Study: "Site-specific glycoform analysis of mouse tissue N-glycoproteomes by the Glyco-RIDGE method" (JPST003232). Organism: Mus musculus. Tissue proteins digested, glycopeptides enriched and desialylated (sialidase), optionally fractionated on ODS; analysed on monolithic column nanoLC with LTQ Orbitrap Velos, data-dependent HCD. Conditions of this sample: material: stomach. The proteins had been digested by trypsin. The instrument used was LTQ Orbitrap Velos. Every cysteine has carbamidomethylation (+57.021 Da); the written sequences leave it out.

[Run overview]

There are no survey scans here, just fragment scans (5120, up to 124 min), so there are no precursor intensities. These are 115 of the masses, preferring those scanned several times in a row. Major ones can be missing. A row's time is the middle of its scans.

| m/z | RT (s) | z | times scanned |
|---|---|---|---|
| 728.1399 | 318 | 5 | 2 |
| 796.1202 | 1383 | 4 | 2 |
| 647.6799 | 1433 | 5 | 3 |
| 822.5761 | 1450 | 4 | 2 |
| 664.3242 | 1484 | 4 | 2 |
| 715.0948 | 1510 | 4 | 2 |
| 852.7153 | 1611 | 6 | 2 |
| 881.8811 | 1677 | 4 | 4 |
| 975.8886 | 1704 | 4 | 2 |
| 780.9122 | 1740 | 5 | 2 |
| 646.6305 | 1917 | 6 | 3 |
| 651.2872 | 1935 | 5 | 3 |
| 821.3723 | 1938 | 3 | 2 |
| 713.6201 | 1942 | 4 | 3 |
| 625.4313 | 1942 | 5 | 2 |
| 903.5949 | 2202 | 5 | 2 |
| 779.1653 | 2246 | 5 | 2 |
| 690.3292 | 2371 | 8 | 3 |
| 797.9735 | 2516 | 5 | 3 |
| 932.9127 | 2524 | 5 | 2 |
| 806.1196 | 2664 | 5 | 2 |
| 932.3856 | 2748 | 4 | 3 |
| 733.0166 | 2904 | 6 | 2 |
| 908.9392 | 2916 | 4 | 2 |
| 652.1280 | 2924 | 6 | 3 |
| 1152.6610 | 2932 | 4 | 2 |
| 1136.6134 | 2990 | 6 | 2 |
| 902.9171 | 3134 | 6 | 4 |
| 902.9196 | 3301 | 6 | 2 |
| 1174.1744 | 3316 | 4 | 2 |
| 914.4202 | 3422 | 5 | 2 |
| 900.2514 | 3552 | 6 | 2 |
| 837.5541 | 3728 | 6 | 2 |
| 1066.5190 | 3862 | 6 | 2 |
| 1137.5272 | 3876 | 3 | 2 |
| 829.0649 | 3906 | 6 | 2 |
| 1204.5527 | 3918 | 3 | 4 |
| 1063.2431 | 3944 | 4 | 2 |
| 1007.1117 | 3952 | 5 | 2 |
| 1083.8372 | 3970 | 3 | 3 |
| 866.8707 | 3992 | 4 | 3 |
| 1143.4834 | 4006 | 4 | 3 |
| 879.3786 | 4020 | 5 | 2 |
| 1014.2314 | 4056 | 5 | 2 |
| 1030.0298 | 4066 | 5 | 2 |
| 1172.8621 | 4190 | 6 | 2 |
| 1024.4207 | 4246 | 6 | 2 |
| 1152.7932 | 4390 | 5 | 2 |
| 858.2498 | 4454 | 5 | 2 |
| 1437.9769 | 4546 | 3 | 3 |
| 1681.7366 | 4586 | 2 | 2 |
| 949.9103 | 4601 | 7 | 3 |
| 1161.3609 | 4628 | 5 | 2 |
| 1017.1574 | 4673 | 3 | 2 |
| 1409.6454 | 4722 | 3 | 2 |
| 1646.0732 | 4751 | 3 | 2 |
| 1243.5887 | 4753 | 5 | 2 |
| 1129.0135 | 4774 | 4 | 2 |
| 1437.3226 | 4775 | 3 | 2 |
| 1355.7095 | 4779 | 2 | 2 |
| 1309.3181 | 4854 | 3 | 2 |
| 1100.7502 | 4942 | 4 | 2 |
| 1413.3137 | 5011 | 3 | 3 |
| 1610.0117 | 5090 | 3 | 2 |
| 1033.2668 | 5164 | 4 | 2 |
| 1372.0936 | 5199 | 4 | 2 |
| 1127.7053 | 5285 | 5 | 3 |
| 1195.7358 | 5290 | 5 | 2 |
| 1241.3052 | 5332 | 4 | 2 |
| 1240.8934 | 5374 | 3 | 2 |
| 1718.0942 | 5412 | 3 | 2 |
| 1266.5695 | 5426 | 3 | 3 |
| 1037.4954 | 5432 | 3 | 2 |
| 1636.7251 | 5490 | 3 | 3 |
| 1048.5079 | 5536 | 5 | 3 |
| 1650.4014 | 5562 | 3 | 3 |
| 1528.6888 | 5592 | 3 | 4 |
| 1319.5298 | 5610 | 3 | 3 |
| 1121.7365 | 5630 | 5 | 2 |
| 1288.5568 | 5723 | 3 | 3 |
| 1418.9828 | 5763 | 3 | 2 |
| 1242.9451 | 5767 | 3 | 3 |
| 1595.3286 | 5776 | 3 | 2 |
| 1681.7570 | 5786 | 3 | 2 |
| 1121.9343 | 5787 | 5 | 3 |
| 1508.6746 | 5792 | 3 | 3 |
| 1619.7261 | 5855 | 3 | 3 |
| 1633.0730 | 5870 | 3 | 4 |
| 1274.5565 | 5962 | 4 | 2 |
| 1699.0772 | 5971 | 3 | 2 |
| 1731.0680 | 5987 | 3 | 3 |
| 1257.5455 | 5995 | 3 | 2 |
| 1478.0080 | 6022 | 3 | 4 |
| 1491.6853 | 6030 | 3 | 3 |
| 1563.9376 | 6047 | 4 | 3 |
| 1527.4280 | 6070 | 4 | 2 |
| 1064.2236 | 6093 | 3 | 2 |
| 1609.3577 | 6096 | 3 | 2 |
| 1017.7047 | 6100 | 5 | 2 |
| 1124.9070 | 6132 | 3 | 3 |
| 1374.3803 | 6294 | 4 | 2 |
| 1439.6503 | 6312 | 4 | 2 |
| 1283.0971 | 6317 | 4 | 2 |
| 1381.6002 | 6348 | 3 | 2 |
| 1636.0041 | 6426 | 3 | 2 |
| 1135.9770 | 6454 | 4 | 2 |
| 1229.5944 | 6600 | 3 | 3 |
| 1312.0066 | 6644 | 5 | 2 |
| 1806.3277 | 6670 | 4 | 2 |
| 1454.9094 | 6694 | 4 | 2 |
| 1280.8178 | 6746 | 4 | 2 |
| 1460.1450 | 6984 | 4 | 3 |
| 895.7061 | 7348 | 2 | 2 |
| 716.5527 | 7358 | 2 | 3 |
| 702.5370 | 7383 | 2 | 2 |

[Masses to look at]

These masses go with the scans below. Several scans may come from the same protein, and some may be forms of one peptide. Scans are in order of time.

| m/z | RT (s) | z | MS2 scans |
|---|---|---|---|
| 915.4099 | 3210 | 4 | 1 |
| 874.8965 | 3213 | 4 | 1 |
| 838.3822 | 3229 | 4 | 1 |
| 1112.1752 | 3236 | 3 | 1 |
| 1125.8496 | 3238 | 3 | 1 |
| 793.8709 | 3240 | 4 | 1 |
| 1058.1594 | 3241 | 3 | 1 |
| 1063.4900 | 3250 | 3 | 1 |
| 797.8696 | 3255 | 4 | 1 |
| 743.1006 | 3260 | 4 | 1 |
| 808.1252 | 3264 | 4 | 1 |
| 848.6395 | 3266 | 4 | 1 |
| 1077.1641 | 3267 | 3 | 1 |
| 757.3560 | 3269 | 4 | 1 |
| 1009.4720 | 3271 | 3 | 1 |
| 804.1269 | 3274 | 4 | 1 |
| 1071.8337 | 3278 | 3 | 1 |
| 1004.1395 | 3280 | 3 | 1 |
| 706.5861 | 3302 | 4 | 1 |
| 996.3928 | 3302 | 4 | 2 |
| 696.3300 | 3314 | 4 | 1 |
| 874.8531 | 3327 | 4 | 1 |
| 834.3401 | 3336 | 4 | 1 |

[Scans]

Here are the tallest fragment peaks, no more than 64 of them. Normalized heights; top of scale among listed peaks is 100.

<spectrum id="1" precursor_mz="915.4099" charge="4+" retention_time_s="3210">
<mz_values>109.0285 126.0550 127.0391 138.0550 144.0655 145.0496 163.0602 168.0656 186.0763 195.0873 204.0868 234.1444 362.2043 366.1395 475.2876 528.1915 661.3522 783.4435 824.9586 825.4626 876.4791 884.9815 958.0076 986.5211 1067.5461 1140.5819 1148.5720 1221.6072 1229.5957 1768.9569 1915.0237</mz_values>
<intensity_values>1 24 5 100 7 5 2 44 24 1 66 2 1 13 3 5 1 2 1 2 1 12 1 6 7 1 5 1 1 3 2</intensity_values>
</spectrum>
Assignments: y2 (234.1444), y3 (362.2043), y4 (475.2876), y6 (661.3522), oxonium HexNAc fragment (138.0550), oxonium HexNAc fragment (144.0655), oxonium HexNAc-2H2O (168.0656), oxonium HexNAc-H2O (186.0763), oxonium HexNAc (204.0868), oxonium HexHexNAc (366.1395), oxonium Hex2HexNAc (528.1915), Y0(2+) (783.4435), Y1(2+) (884.9815), Y1+Fuc(2+) (958.0076), Y2(2+) (986.5211), Y3(2+) (1067.5461), Y4(2+) (1148.5720), Y5(2+) (1229.5957), Y1 (1768.9569), Y1+Fuc (1915.0237)
Ranking:
- LHRLN[Glycan:HexNAc4Hex7Fuc1]ASIADLQSK [0.90]

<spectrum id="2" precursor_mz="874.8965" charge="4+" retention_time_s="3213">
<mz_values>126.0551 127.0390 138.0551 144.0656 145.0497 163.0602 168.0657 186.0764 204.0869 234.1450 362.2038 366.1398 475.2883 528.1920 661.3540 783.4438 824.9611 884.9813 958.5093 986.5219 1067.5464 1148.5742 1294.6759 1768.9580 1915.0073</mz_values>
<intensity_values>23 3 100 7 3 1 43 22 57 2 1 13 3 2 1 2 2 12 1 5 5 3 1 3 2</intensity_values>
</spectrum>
Assignments: y2 (234.1450), y3 (362.2038), y4 (475.2883), y6 (661.3540), oxonium HexNAc fragment (138.0551), oxonium HexNAc fragment (144.0656), oxonium HexNAc-2H2O (168.0657), oxonium HexNAc-H2O (186.0764), oxonium HexNAc (204.0869), oxonium HexHexNAc (366.1398), oxonium Hex2HexNAc (528.1920), Y0(2+) (783.4438), Y1(2+) (884.9813), Y2(2+) (986.5219), Y3(2+) (1067.5464), Y4(2+) (1148.5742), Y1 (1768.9580), Y1+Fuc (1915.0073)
Ranking:
- LHRLN[Glycan:HexNAc4Hex6Fuc1]ASIADLQSK [0.90]

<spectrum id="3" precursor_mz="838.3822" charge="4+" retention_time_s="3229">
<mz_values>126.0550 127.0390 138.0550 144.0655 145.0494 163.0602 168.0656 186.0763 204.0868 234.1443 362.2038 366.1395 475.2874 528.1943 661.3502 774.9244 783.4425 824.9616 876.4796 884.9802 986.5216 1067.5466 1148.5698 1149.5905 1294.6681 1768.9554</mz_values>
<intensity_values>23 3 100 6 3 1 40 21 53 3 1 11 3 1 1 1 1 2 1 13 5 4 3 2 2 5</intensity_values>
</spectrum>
Assignments: y2 (234.1443), y3 (362.2038), y4 (475.2874), y6 (661.3502), oxonium HexNAc fragment (138.0550), oxonium HexNAc fragment (144.0655), oxonium HexNAc-2H2O (168.0656), oxonium HexNAc-H2O (186.0763), oxonium HexNAc (204.0868), oxonium HexHexNAc (366.1395), oxonium Hex2HexNAc (528.1943), Y0(2+) (783.4425), Y1(2+) (884.9802), Y2(2+) (986.5216), Y3(2+) (1067.5466), Y4(2+) (1148.5698), Y1 (1768.9554)
Ranking:
- LHRLN[Glycan:HexNAc4Hex6]ASIADLQSK [0.90]

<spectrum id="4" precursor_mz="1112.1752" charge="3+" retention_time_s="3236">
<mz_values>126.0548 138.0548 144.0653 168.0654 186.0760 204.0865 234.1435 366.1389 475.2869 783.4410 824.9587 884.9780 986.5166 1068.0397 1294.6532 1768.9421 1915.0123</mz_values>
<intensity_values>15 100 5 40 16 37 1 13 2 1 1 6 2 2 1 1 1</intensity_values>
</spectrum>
Assignments: -
Ranking: no confident match

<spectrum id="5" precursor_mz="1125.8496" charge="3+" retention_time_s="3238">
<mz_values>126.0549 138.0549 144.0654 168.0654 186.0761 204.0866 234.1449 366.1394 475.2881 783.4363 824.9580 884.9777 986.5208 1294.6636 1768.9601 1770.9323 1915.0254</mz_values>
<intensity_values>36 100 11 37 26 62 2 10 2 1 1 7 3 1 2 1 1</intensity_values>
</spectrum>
Assignments: -
Ranking: no peptide assigned

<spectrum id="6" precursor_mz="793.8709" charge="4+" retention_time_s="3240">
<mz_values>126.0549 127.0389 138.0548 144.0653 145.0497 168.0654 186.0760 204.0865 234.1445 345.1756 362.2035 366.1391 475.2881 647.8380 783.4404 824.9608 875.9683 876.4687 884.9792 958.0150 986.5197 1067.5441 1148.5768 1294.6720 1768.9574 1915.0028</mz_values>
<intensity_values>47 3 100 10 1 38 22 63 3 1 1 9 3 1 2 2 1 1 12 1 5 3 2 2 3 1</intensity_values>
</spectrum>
Assignments: y2 (234.1445), y3 (362.2035), y4 (475.2881), y3-NH3 (345.1756), oxonium HexNAc fragment (138.0548), oxonium HexNAc fragment (144.0653), oxonium HexNAc-2H2O (168.0654), oxonium HexNAc-H2O (186.0760), oxonium HexNAc (204.0865), oxonium HexHexNAc (366.1391), Y0(2+) (783.4404), Y1(2+) (884.9792), Y1+Fuc(2+) (958.0150), Y2(2+) (986.5197), Y3(2+) (1067.5441), Y4(2+) (1148.5768), Y1 (1768.9574), Y1+Fuc (1915.0028)
Ranking:
- LHRLN[Glycan:HexNAc4Hex4Fuc1]ASIADLQSK [0.90]

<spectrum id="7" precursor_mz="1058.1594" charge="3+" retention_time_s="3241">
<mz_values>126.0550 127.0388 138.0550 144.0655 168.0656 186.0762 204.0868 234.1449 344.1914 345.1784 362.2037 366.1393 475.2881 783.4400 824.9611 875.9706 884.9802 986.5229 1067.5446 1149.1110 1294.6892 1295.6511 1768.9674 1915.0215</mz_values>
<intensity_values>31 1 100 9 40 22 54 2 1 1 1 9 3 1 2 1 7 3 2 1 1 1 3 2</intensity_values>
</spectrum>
Assignments: y2 (234.1449), y3 (362.2037), y4 (475.2881), y3-H2O (344.1914), y3-NH3 (345.1784), oxonium HexNAc fragment (138.0550), oxonium HexNAc fragment (144.0655), oxonium HexNAc-2H2O (168.0656), oxonium HexNAc-H2O (186.0762), oxonium HexNAc (204.0868), oxonium HexHexNAc (366.1393), Y0(2+) (783.4400), Y1(2+) (884.9802), Y2(2+) (986.5229), Y3(2+) (1067.5446), Y1 (1768.9674), Y1+Fuc (1915.0215)
Ranking:
- LHRLN[Glycan:HexNAc4Hex4Fuc1]ASIADLQSK [0.90]

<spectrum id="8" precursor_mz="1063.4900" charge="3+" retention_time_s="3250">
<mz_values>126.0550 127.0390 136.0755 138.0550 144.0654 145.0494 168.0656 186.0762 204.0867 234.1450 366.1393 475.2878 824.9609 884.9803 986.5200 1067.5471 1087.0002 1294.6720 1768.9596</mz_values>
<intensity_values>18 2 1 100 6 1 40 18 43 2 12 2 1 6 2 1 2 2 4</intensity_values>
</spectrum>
Assignments: -
Ranking: no peptide assigned

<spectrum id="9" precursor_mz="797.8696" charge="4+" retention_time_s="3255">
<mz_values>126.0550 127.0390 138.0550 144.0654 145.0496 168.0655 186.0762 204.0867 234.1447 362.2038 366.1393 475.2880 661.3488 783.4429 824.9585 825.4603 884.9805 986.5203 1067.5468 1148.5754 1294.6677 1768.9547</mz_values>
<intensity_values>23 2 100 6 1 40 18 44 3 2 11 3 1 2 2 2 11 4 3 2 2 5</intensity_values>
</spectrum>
Assignments: y2 (234.1447), y3 (362.2038), y4 (475.2880), y6 (661.3488), oxonium HexNAc fragment (138.0550), oxonium HexNAc fragment (144.0654), oxonium HexNAc-2H2O (168.0655), oxonium HexNAc-H2O (186.0762), oxonium HexNAc (204.0867), oxonium HexHexNAc (366.1393), Y0(2+) (783.4429), Y1(2+) (884.9805), Y2(2+) (986.5203), Y3(2+) (1067.5468), Y4(2+) (1148.5754), Y1 (1768.9547)
Ranking:
- LHRLN[Glycan:HexNAc4Hex5]ASIADLQSK [0.90]

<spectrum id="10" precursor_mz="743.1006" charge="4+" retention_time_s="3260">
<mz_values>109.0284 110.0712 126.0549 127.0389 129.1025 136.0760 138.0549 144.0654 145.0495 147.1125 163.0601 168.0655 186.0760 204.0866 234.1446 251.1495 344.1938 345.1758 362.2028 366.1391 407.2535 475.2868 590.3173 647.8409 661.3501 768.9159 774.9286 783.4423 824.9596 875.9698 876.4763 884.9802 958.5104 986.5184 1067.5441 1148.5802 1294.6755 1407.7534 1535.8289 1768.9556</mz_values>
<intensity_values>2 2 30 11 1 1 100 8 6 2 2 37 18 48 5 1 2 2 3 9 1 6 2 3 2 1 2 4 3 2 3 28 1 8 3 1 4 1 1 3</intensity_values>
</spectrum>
Assignments: y1 (147.1125), y2 (234.1446), y3 (362.2028), y4 (475.2868), y5 (590.3173), y6 (661.3501), b2 (251.1495), b3 (407.2535), y1-H2O (129.1025), y3-H2O (344.1938), y3-NH3 (345.1758), oxonium HexNAc fragment (138.0549), oxonium HexNAc fragment (144.0654), oxonium HexNAc-2H2O (168.0655), oxonium HexNAc-H2O (186.0760), oxonium HexNAc (204.0866), oxonium HexHexNAc (366.1391), Y0(2+) (783.4423), Y1(2+) (884.9802), Y2(2+) (986.5184), Y3(2+) (1067.5441), Y4(2+) (1148.5802), Y1 (1768.9556), imm. H (110.0712)
Ranking:
- LHRLNASIADLQSK, glycosylated (about 1404 Da of glycan, composition uncertain) [0.90]

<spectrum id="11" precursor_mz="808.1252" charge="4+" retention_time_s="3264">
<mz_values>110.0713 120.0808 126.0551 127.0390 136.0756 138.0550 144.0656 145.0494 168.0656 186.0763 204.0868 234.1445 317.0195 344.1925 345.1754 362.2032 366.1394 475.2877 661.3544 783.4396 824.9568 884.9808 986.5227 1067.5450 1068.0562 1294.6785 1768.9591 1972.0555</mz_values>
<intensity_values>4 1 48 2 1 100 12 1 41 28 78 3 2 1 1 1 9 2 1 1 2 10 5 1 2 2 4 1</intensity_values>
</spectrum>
Assignments: y2 (234.1445), y3 (362.2032), y4 (475.2877), y6 (661.3544), y3-H2O (344.1925), y3-NH3 (345.1754), oxonium HexNAc fragment (138.0550), oxonium HexNAc fragment (144.0656), oxonium HexNAc-2H2O (168.0656), oxonium HexNAc-H2O (186.0763), oxonium HexNAc (204.0868), oxonium HexHexNAc (366.1394), Y0(2+) (783.4396), Y1(2+) (884.9808), Y2(2+) (986.5227), Y3(2+) (1067.5450), Y1 (1768.9591), Y2 (1972.0555), imm. H (110.0713), Y3(2+) M+1 (1068.0562)
Ranking:
- LHRLN[Glycan:HexNAc5Hex4]ASIADLQSK [0.90]

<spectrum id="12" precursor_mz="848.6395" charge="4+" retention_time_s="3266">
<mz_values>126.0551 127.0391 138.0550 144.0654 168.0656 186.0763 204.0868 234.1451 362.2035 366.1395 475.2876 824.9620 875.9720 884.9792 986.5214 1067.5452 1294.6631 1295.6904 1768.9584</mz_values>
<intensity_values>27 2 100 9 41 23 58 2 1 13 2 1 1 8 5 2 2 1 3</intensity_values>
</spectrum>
Assignments: y2 (234.1451), y3 (362.2035), y4 (475.2876), oxonium HexNAc fragment (138.0550), oxonium HexNAc fragment (144.0654), oxonium HexNAc-2H2O (168.0656), oxonium HexNAc-H2O (186.0763), oxonium HexNAc (204.0868), oxonium HexHexNAc (366.1395), Y1(2+) (884.9792), Y2(2+) (986.5214), Y3(2+) (1067.5452), Y1 (1768.9584)
Ranking:
- LHRLN[Glycan:HexNAc5Hex5]ASIADLQSK [0.90]

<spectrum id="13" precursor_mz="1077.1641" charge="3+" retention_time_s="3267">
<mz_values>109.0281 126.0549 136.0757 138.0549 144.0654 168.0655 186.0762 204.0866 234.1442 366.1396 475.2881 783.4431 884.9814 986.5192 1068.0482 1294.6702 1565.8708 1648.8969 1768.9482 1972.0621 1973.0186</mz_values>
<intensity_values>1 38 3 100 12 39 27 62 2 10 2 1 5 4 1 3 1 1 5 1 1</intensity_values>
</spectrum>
Assignments: -
Ranking: unidentified

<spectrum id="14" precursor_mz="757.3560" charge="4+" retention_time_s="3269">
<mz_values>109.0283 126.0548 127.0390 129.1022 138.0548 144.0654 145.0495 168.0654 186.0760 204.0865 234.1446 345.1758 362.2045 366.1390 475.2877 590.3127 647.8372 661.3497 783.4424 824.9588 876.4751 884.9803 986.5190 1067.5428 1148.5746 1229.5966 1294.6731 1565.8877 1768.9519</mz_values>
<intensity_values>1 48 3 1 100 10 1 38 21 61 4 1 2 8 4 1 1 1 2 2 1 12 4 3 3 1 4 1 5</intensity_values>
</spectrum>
Assignments: y2 (234.1446), y3 (362.2045), y4 (475.2877), y5 (590.3127), y6 (661.3497), y1-H2O (129.1022), y3-NH3 (345.1758), oxonium HexNAc fragment (138.0548), oxonium HexNAc fragment (144.0654), oxonium HexNAc-2H2O (168.0654), oxonium HexNAc-H2O (186.0760), oxonium HexNAc (204.0865), oxonium HexHexNAc (366.1390), Y0(2+) (783.4424), Y1(2+) (884.9803), Y2(2+) (986.5190), Y3(2+) (1067.5428), Y4(2+) (1148.5746), Y5(2+) (1229.5966), Y0 (1565.8877), Y1 (1768.9519)
Ranking:
- LHRLN[Glycan:HexNAc4Hex4]ASIADLQSK [0.90]

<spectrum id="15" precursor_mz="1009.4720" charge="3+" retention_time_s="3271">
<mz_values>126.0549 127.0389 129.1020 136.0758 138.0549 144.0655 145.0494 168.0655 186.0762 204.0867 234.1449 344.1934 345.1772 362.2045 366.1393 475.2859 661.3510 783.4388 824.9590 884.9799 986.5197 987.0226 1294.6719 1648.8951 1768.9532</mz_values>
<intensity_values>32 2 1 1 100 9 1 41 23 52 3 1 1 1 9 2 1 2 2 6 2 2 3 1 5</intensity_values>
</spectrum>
Assignments: y2 (234.1449), y3 (362.2045), y4 (475.2859), y6 (661.3510), y1-H2O (129.1020), y3-H2O (344.1934), y3-NH3 (345.1772), oxonium HexNAc fragment (138.0549), oxonium HexNAc fragment (144.0655), oxonium HexNAc-2H2O (168.0655), oxonium HexNAc-H2O (186.0762), oxonium HexNAc (204.0867), oxonium HexHexNAc (366.1393), Y0(2+) (783.4388), Y1(2+) (884.9799), Y2(2+) (986.5197), Y1 (1768.9532), Y2(2+) M+1 (987.0226)
Ranking:
- LHRLN[Glycan:HexNAc4Hex4]ASIADLQSK [0.90]

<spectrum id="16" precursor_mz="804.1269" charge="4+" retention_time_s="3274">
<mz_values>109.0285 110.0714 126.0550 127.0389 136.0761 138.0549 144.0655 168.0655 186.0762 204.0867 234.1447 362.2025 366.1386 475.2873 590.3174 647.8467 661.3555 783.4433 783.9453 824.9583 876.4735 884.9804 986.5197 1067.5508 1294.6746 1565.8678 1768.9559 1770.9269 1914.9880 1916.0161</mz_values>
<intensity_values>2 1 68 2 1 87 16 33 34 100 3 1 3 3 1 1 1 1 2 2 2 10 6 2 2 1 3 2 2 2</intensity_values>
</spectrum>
Assignments: y2 (234.1447), y3 (362.2025), y4 (475.2873), y5 (590.3174), y6 (661.3555), oxonium HexNAc fragment (138.0549), oxonium HexNAc fragment (144.0655), oxonium HexNAc-2H2O (168.0655), oxonium HexNAc-H2O (186.0762), oxonium HexNAc (204.0867), oxonium HexHexNAc (366.1386), Y0(2+) (783.4433), Y1(2+) (884.9804), Y2(2+) (986.5197), Y3(2+) (1067.5508), Y0 (1565.8678), Y1 (1768.9559), Y1+Fuc (1914.9880), imm. H (110.0714), Y0(2+) M+1 (783.9453)
Ranking:
- LHRLN[Glycan:HexNAc5Hex3Fuc1]ASIADLQSK [0.90]

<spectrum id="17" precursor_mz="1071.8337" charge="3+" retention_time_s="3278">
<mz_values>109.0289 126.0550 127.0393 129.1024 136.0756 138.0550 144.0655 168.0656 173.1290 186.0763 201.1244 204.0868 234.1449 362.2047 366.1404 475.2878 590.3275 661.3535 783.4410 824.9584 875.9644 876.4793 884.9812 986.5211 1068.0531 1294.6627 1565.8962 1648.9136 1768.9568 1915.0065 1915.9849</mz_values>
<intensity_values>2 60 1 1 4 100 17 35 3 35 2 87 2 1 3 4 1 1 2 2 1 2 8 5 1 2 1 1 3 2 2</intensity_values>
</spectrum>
Assignments: y2 (234.1449), y3 (362.2047), y4 (475.2878), y6 (661.3535), y1-H2O (129.1024), oxonium HexNAc fragment (138.0550), oxonium HexNAc fragment (144.0655), oxonium HexNAc-2H2O (168.0656), oxonium HexNAc-H2O (186.0763), oxonium HexNAc (204.0868), oxonium HexHexNAc (366.1404), Y1(3+) (590.3275), Y0(2+) (783.4410), Y1(2+) (884.9812), Y2(2+) (986.5211), Y0 (1565.8962), Y1 (1768.9568), Y1+Fuc (1915.0065), internal SI-CO (173.1290), internal SI (201.1244)
Ranking:
- LHRLN[Glycan:HexNAc5Hex3Fuc1]ASIADLQSK [0.90]

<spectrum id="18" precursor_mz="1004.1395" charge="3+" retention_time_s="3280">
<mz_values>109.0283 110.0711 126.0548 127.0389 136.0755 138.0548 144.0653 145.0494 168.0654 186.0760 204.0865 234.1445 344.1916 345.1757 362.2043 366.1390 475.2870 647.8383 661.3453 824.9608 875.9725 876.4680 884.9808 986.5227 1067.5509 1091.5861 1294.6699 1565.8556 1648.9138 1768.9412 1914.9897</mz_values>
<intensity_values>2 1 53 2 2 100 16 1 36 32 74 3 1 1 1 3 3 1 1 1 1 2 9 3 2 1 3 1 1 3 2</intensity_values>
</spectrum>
Assignments: y2 (234.1445), y3 (362.2043), y4 (475.2870), y6 (661.3453), b10 (1091.5861), y3-H2O (344.1916), y3-NH3 (345.1757), oxonium HexNAc fragment (138.0548), oxonium HexNAc fragment (144.0653), oxonium HexNAc-2H2O (168.0654), oxonium HexNAc-H2O (186.0760), oxonium HexNAc (204.0865), oxonium HexHexNAc (366.1390), Y1(2+) (884.9808), Y2(2+) (986.5227), Y3(2+) (1067.5509), Y0 (1565.8556), Y1 (1768.9412), Y1+Fuc (1914.9897), imm. H (110.0711)
Ranking:
- LHRLN[Glycan:HexNAc4Hex3Fuc1]ASIADLQSK [0.90]

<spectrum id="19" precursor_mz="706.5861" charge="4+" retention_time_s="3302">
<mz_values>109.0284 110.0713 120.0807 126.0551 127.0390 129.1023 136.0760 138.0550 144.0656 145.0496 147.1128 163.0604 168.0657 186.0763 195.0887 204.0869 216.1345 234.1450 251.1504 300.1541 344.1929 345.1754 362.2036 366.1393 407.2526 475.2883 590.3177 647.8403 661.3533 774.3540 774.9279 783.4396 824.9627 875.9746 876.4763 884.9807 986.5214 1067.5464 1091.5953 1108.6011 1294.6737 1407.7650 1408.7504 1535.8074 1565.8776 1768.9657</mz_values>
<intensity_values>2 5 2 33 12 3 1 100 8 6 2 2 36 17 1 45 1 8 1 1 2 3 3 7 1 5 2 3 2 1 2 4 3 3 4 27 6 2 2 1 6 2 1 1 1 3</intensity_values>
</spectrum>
Assignments: y1 (147.1128), y2 (234.1450), y3 (362.2036), y4 (475.2883), y5 (590.3177), y6 (661.3533), b2 (251.1504), b3 (407.2526), b10 (1091.5953), y1-H2O (129.1023), y2-H2O (216.1345), y3-H2O (344.1929), y3-NH3 (345.1754), oxonium HexNAc fragment (138.0550), oxonium HexNAc fragment (144.0656), oxonium HexNAc-2H2O (168.0657), oxonium HexNAc-H2O (186.0763), oxonium HexNAc (204.0869), oxonium HexHexNAc (366.1393), Y0(2+) (783.4396), Y1(2+) (884.9807), Y2(2+) (986.5214), Y3(2+) (1067.5464), Y0 (1565.8776), Y1 (1768.9657), internal IAD (300.1541), imm. H (110.0713)
Ranking:
- LHRLN[Glycan:HexNAc3Hex4]ASIADLQSK [0.90]

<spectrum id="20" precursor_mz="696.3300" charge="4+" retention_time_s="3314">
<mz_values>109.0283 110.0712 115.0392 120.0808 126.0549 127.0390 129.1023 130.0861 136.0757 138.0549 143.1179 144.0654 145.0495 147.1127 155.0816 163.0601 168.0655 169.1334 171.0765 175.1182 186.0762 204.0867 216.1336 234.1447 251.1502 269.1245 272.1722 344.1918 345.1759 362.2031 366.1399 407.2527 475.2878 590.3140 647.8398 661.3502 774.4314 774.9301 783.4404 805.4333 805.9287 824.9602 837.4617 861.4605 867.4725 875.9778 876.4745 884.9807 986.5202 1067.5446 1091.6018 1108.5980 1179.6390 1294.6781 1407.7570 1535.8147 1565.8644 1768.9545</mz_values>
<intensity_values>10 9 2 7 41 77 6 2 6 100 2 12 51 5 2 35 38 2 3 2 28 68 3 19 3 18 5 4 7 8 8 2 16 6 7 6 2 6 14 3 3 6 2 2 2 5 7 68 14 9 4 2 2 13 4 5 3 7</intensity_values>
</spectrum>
Assignments: y1 (147.1127), y2 (234.1447), y3 (362.2031), y4 (475.2878), y5 (590.3140), y6 (661.3502), y7 (774.4314), y8 (861.4605), b2 (251.1502), b3 (407.2527), b10 (1091.6018), y1-H2O (129.1023), y1-NH3 (130.0861), y2-H2O (216.1336), y3-H2O (344.1918), y3-NH3 (345.1759), oxonium HexNAc fragment (138.0549), oxonium HexNAc fragment (144.0654), oxonium HexNAc-2H2O (168.0655), oxonium HexNAc-H2O (186.0762), oxonium HexNAc (204.0867), oxonium HexHexNAc (366.1399), Y0(2+) (783.4404), Y1(2+) (884.9807), Y2(2+) (986.5202), Y3(2+) (1067.5446), Y0 (1565.8644), Y1 (1768.9545), imm. H (110.0712)
Ranking:
- LHRLN[Glycan:HexNAc2Hex5]ASIADLQSK [0.90]

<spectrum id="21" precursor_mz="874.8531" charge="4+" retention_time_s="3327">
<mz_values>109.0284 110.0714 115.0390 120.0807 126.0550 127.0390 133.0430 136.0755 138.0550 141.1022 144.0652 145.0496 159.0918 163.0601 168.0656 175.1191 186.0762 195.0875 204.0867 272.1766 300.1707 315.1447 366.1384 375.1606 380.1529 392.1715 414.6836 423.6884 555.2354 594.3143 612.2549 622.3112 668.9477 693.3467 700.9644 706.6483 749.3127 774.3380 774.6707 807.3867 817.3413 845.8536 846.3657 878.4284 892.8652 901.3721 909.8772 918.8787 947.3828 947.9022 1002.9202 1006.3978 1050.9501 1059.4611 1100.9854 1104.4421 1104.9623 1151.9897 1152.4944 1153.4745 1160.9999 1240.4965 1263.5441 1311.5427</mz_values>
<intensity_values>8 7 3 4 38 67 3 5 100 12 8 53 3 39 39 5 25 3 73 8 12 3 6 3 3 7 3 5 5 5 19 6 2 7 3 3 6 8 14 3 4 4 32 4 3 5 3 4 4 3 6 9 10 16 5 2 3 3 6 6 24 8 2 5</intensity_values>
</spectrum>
Assignments: y1 (175.1191), y3 (392.1715), y4 (555.2354), y5 (612.2549), y6 (749.3127), y6(2+) (375.1606), y7 (846.3657), y7(2+) (423.6884), y8 (1006.3978), y9 (1153.4745), y10 (1240.4965), y11 (1311.5427), y14(2+) (817.3413), y15(2+) (845.8536), y16(2+) (909.8772), y17(2+) (1002.9202), y17(3+) (668.9477), b2 (300.1707), b5 (622.3112), b6 (693.3467), b7 (807.3867), b8 (878.4284), y16-NH3(2+) (901.3721), a2 (272.1766), a5 (594.3143), oxonium HexNAc fragment (138.0550), oxonium HexNAc fragment (144.0652), oxonium HexNAc-2H2O (168.0656), oxonium HexNAc-H2O (186.0762), oxonium HexNAc (204.0867), oxonium HexHexNAc (366.1384), Y0(3+) (706.6483), Y1(3+) (774.3380), Y0(2+) (1059.4611), Y1(2+) (1160.9999), internal GH (195.0875), internal WQ (315.1447), imm. H (110.0714), imm. F (120.0807), imm. C(cam) (133.0430), imm. Y (136.0755), imm. W (159.0918), Y1(3+) M+1 (774.6707)
Ranking:
- IWQGHAN[Glycan:HexNAc2Hex6]ASFCPHGYGCR [0.90]

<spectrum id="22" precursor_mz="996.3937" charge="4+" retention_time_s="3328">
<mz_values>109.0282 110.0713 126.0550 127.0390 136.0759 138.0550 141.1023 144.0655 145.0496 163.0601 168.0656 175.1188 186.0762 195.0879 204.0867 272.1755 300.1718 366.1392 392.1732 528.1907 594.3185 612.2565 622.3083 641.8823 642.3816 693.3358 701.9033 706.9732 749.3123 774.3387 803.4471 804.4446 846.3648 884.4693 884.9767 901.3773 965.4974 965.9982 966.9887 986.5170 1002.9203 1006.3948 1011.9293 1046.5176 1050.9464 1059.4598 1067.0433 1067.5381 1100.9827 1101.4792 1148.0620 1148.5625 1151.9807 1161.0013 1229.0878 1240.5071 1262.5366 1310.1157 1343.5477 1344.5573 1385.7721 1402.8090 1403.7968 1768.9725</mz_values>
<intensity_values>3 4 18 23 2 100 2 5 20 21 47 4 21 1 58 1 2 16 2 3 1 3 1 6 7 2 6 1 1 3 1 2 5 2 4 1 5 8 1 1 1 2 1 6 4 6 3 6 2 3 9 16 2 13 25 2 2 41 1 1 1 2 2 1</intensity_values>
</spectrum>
Assignments: y1 (175.1188), y3 (392.1732), y5 (612.2565), y6 (749.3123), y7 (846.3648), y8 (1006.3948), y10 (1240.5071), y17(2+) (1002.9203), b2 (300.1718), b5 (622.3083), b6 (693.3358), y16-NH3(2+) (901.3773), a2 (272.1755), a5 (594.3185), oxonium HexNAc fragment (138.0550), oxonium HexNAc fragment (144.0655), oxonium HexNAc-2H2O (168.0656), oxonium HexNAc-H2O (186.0762), oxonium HexNAc (204.0867), oxonium HexHexNAc (366.1392), oxonium Hex2HexNAc (528.1907), Y1(3+) (774.3387), Y0(2+) (1059.4598), Y1(2+) (1161.0013), Y2(2+) (1262.5366), Y3(2+) (1343.5477), internal GH (195.0879), imm. H (110.0713), imm. Y (136.0759)
Ranking:
- IWQGHAN[Glycan:HexNAc2Hex9]ASFCPHGYGCR [0.90]

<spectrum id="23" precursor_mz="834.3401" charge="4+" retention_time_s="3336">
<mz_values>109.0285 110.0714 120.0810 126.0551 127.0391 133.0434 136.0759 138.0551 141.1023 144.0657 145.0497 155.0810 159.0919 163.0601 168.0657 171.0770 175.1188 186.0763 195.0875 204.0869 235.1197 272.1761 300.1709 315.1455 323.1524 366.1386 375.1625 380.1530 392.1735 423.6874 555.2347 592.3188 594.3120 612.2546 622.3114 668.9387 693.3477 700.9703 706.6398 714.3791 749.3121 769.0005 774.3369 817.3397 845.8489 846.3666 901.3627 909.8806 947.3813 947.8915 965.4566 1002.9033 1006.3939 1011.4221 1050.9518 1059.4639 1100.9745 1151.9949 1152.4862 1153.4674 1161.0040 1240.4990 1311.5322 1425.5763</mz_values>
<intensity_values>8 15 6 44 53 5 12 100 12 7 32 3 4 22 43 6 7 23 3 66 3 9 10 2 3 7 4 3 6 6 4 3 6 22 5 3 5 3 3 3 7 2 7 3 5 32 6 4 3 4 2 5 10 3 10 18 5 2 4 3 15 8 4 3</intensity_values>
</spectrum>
Assignments: y1 (175.1188), y3 (392.1735), y4 (555.2347), y5 (612.2546), y6 (749.3121), y6(2+) (375.1625), y7 (846.3666), y7(2+) (423.6874), y8 (1006.3939), y9 (1153.4674), y10 (1240.4990), y11 (1311.5322), y12 (1425.5763), y14(2+) (817.3397), y15(2+) (845.8489), y16(2+) (909.8806), b2 (300.1709), b5 (622.3114), b6 (693.3477), b9 (965.4566), y16-NH3(2+) (901.3627), a2 (272.1761), a5 (594.3120), oxonium HexNAc fragment (138.0551), oxonium HexNAc fragment (144.0657), oxonium HexNAc-2H2O (168.0657), oxonium HexNAc-H2O (186.0763), oxonium HexNAc (204.0869), oxonium HexHexNAc (366.1386), Y0(3+) (706.6398), Y1(3+) (774.3369), Y0(2+) (1059.4639), Y1(2+) (1161.0040), internal GH (195.0875), internal PH (235.1197), internal WQ (315.1455), imm. H (110.0714), imm. F (120.0810), imm. C(cam) (133.0434), imm. Y (136.0759), imm. W (159.0919)
Ranking:
- IWQGHAN[Glycan:HexNAc2Hex5]ASFCPHGYGCR [0.90]

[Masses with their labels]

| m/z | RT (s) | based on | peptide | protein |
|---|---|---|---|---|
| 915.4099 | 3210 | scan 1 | LHRLN[Glycan:HexNAc4Hex7Fuc1]ASIADLQSK | Lama5 |
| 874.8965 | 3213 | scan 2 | LHRLN[Glycan:HexNAc4Hex6Fuc1]ASIADLQSK | Lama5 |
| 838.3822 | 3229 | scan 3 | LHRLN[Glycan:HexNAc4Hex6]ASIADLQSK | Lama5 |
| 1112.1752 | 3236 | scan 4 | no label | - |
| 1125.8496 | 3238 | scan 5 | no label | - |
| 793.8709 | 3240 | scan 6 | LHRLN[Glycan:HexNAc4Hex4Fuc1]ASIADLQSK | Lama5 |
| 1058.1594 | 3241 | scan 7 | LHRLN[Glycan:HexNAc4Hex4Fuc1]ASIADLQSK | Lama5 |
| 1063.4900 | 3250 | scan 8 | no label | - |
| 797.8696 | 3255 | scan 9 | LHRLN[Glycan:HexNAc4Hex5]ASIADLQSK | Lama5 |
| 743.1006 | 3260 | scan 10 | LHRLNASIADLQSK, glycosylated (about 1404 Da of glycan, composition uncertain) | Lama5 |
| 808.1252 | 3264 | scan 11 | LHRLN[Glycan:HexNAc5Hex4]ASIADLQSK | Lama5 |
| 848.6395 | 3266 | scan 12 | LHRLN[Glycan:HexNAc5Hex5]ASIADLQSK | Lama5 |
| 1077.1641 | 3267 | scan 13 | no label | - |
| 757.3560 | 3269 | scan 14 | LHRLN[Glycan:HexNAc4Hex4]ASIADLQSK | Lama5 |
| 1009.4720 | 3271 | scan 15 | LHRLN[Glycan:HexNAc4Hex4]ASIADLQSK | Lama5 |
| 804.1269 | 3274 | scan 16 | LHRLN[Glycan:HexNAc5Hex3Fuc1]ASIADLQSK | Lama5 |
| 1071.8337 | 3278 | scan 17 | LHRLN[Glycan:HexNAc5Hex3Fuc1]ASIADLQSK | Lama5 |
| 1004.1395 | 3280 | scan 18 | LHRLN[Glycan:HexNAc4Hex3Fuc1]ASIADLQSK | Lama5 |
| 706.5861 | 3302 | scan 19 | LHRLN[Glycan:HexNAc3Hex4]ASIADLQSK | Lama5 |
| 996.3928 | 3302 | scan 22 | IWQGHAN[Glycan:HexNAc2Hex9]ASFCPHGYGCR | Lama5 |
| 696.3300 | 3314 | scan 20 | LHRLN[Glycan:HexNAc2Hex5]ASIADLQSK | Lama5 |
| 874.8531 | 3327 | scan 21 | IWQGHAN[Glycan:HexNAc2Hex6]ASFCPHGYGCR | Lama5 |
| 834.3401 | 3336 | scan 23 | IWQGHAN[Glycan:HexNAc2Hex5]ASFCPHGYGCR | Lama5 |

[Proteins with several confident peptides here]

- Scans 1, 2, 3, 6, 7, 9, 10, 11, 12, 14, 15, 16, 17, 18, 19, 20, 21, 22 and 23: 2 peptides of Laminin subunit alpha-5 (Lama5, Q61001). These scans cover residues 1329-1346 and 2207-2220 of its 3718 residues.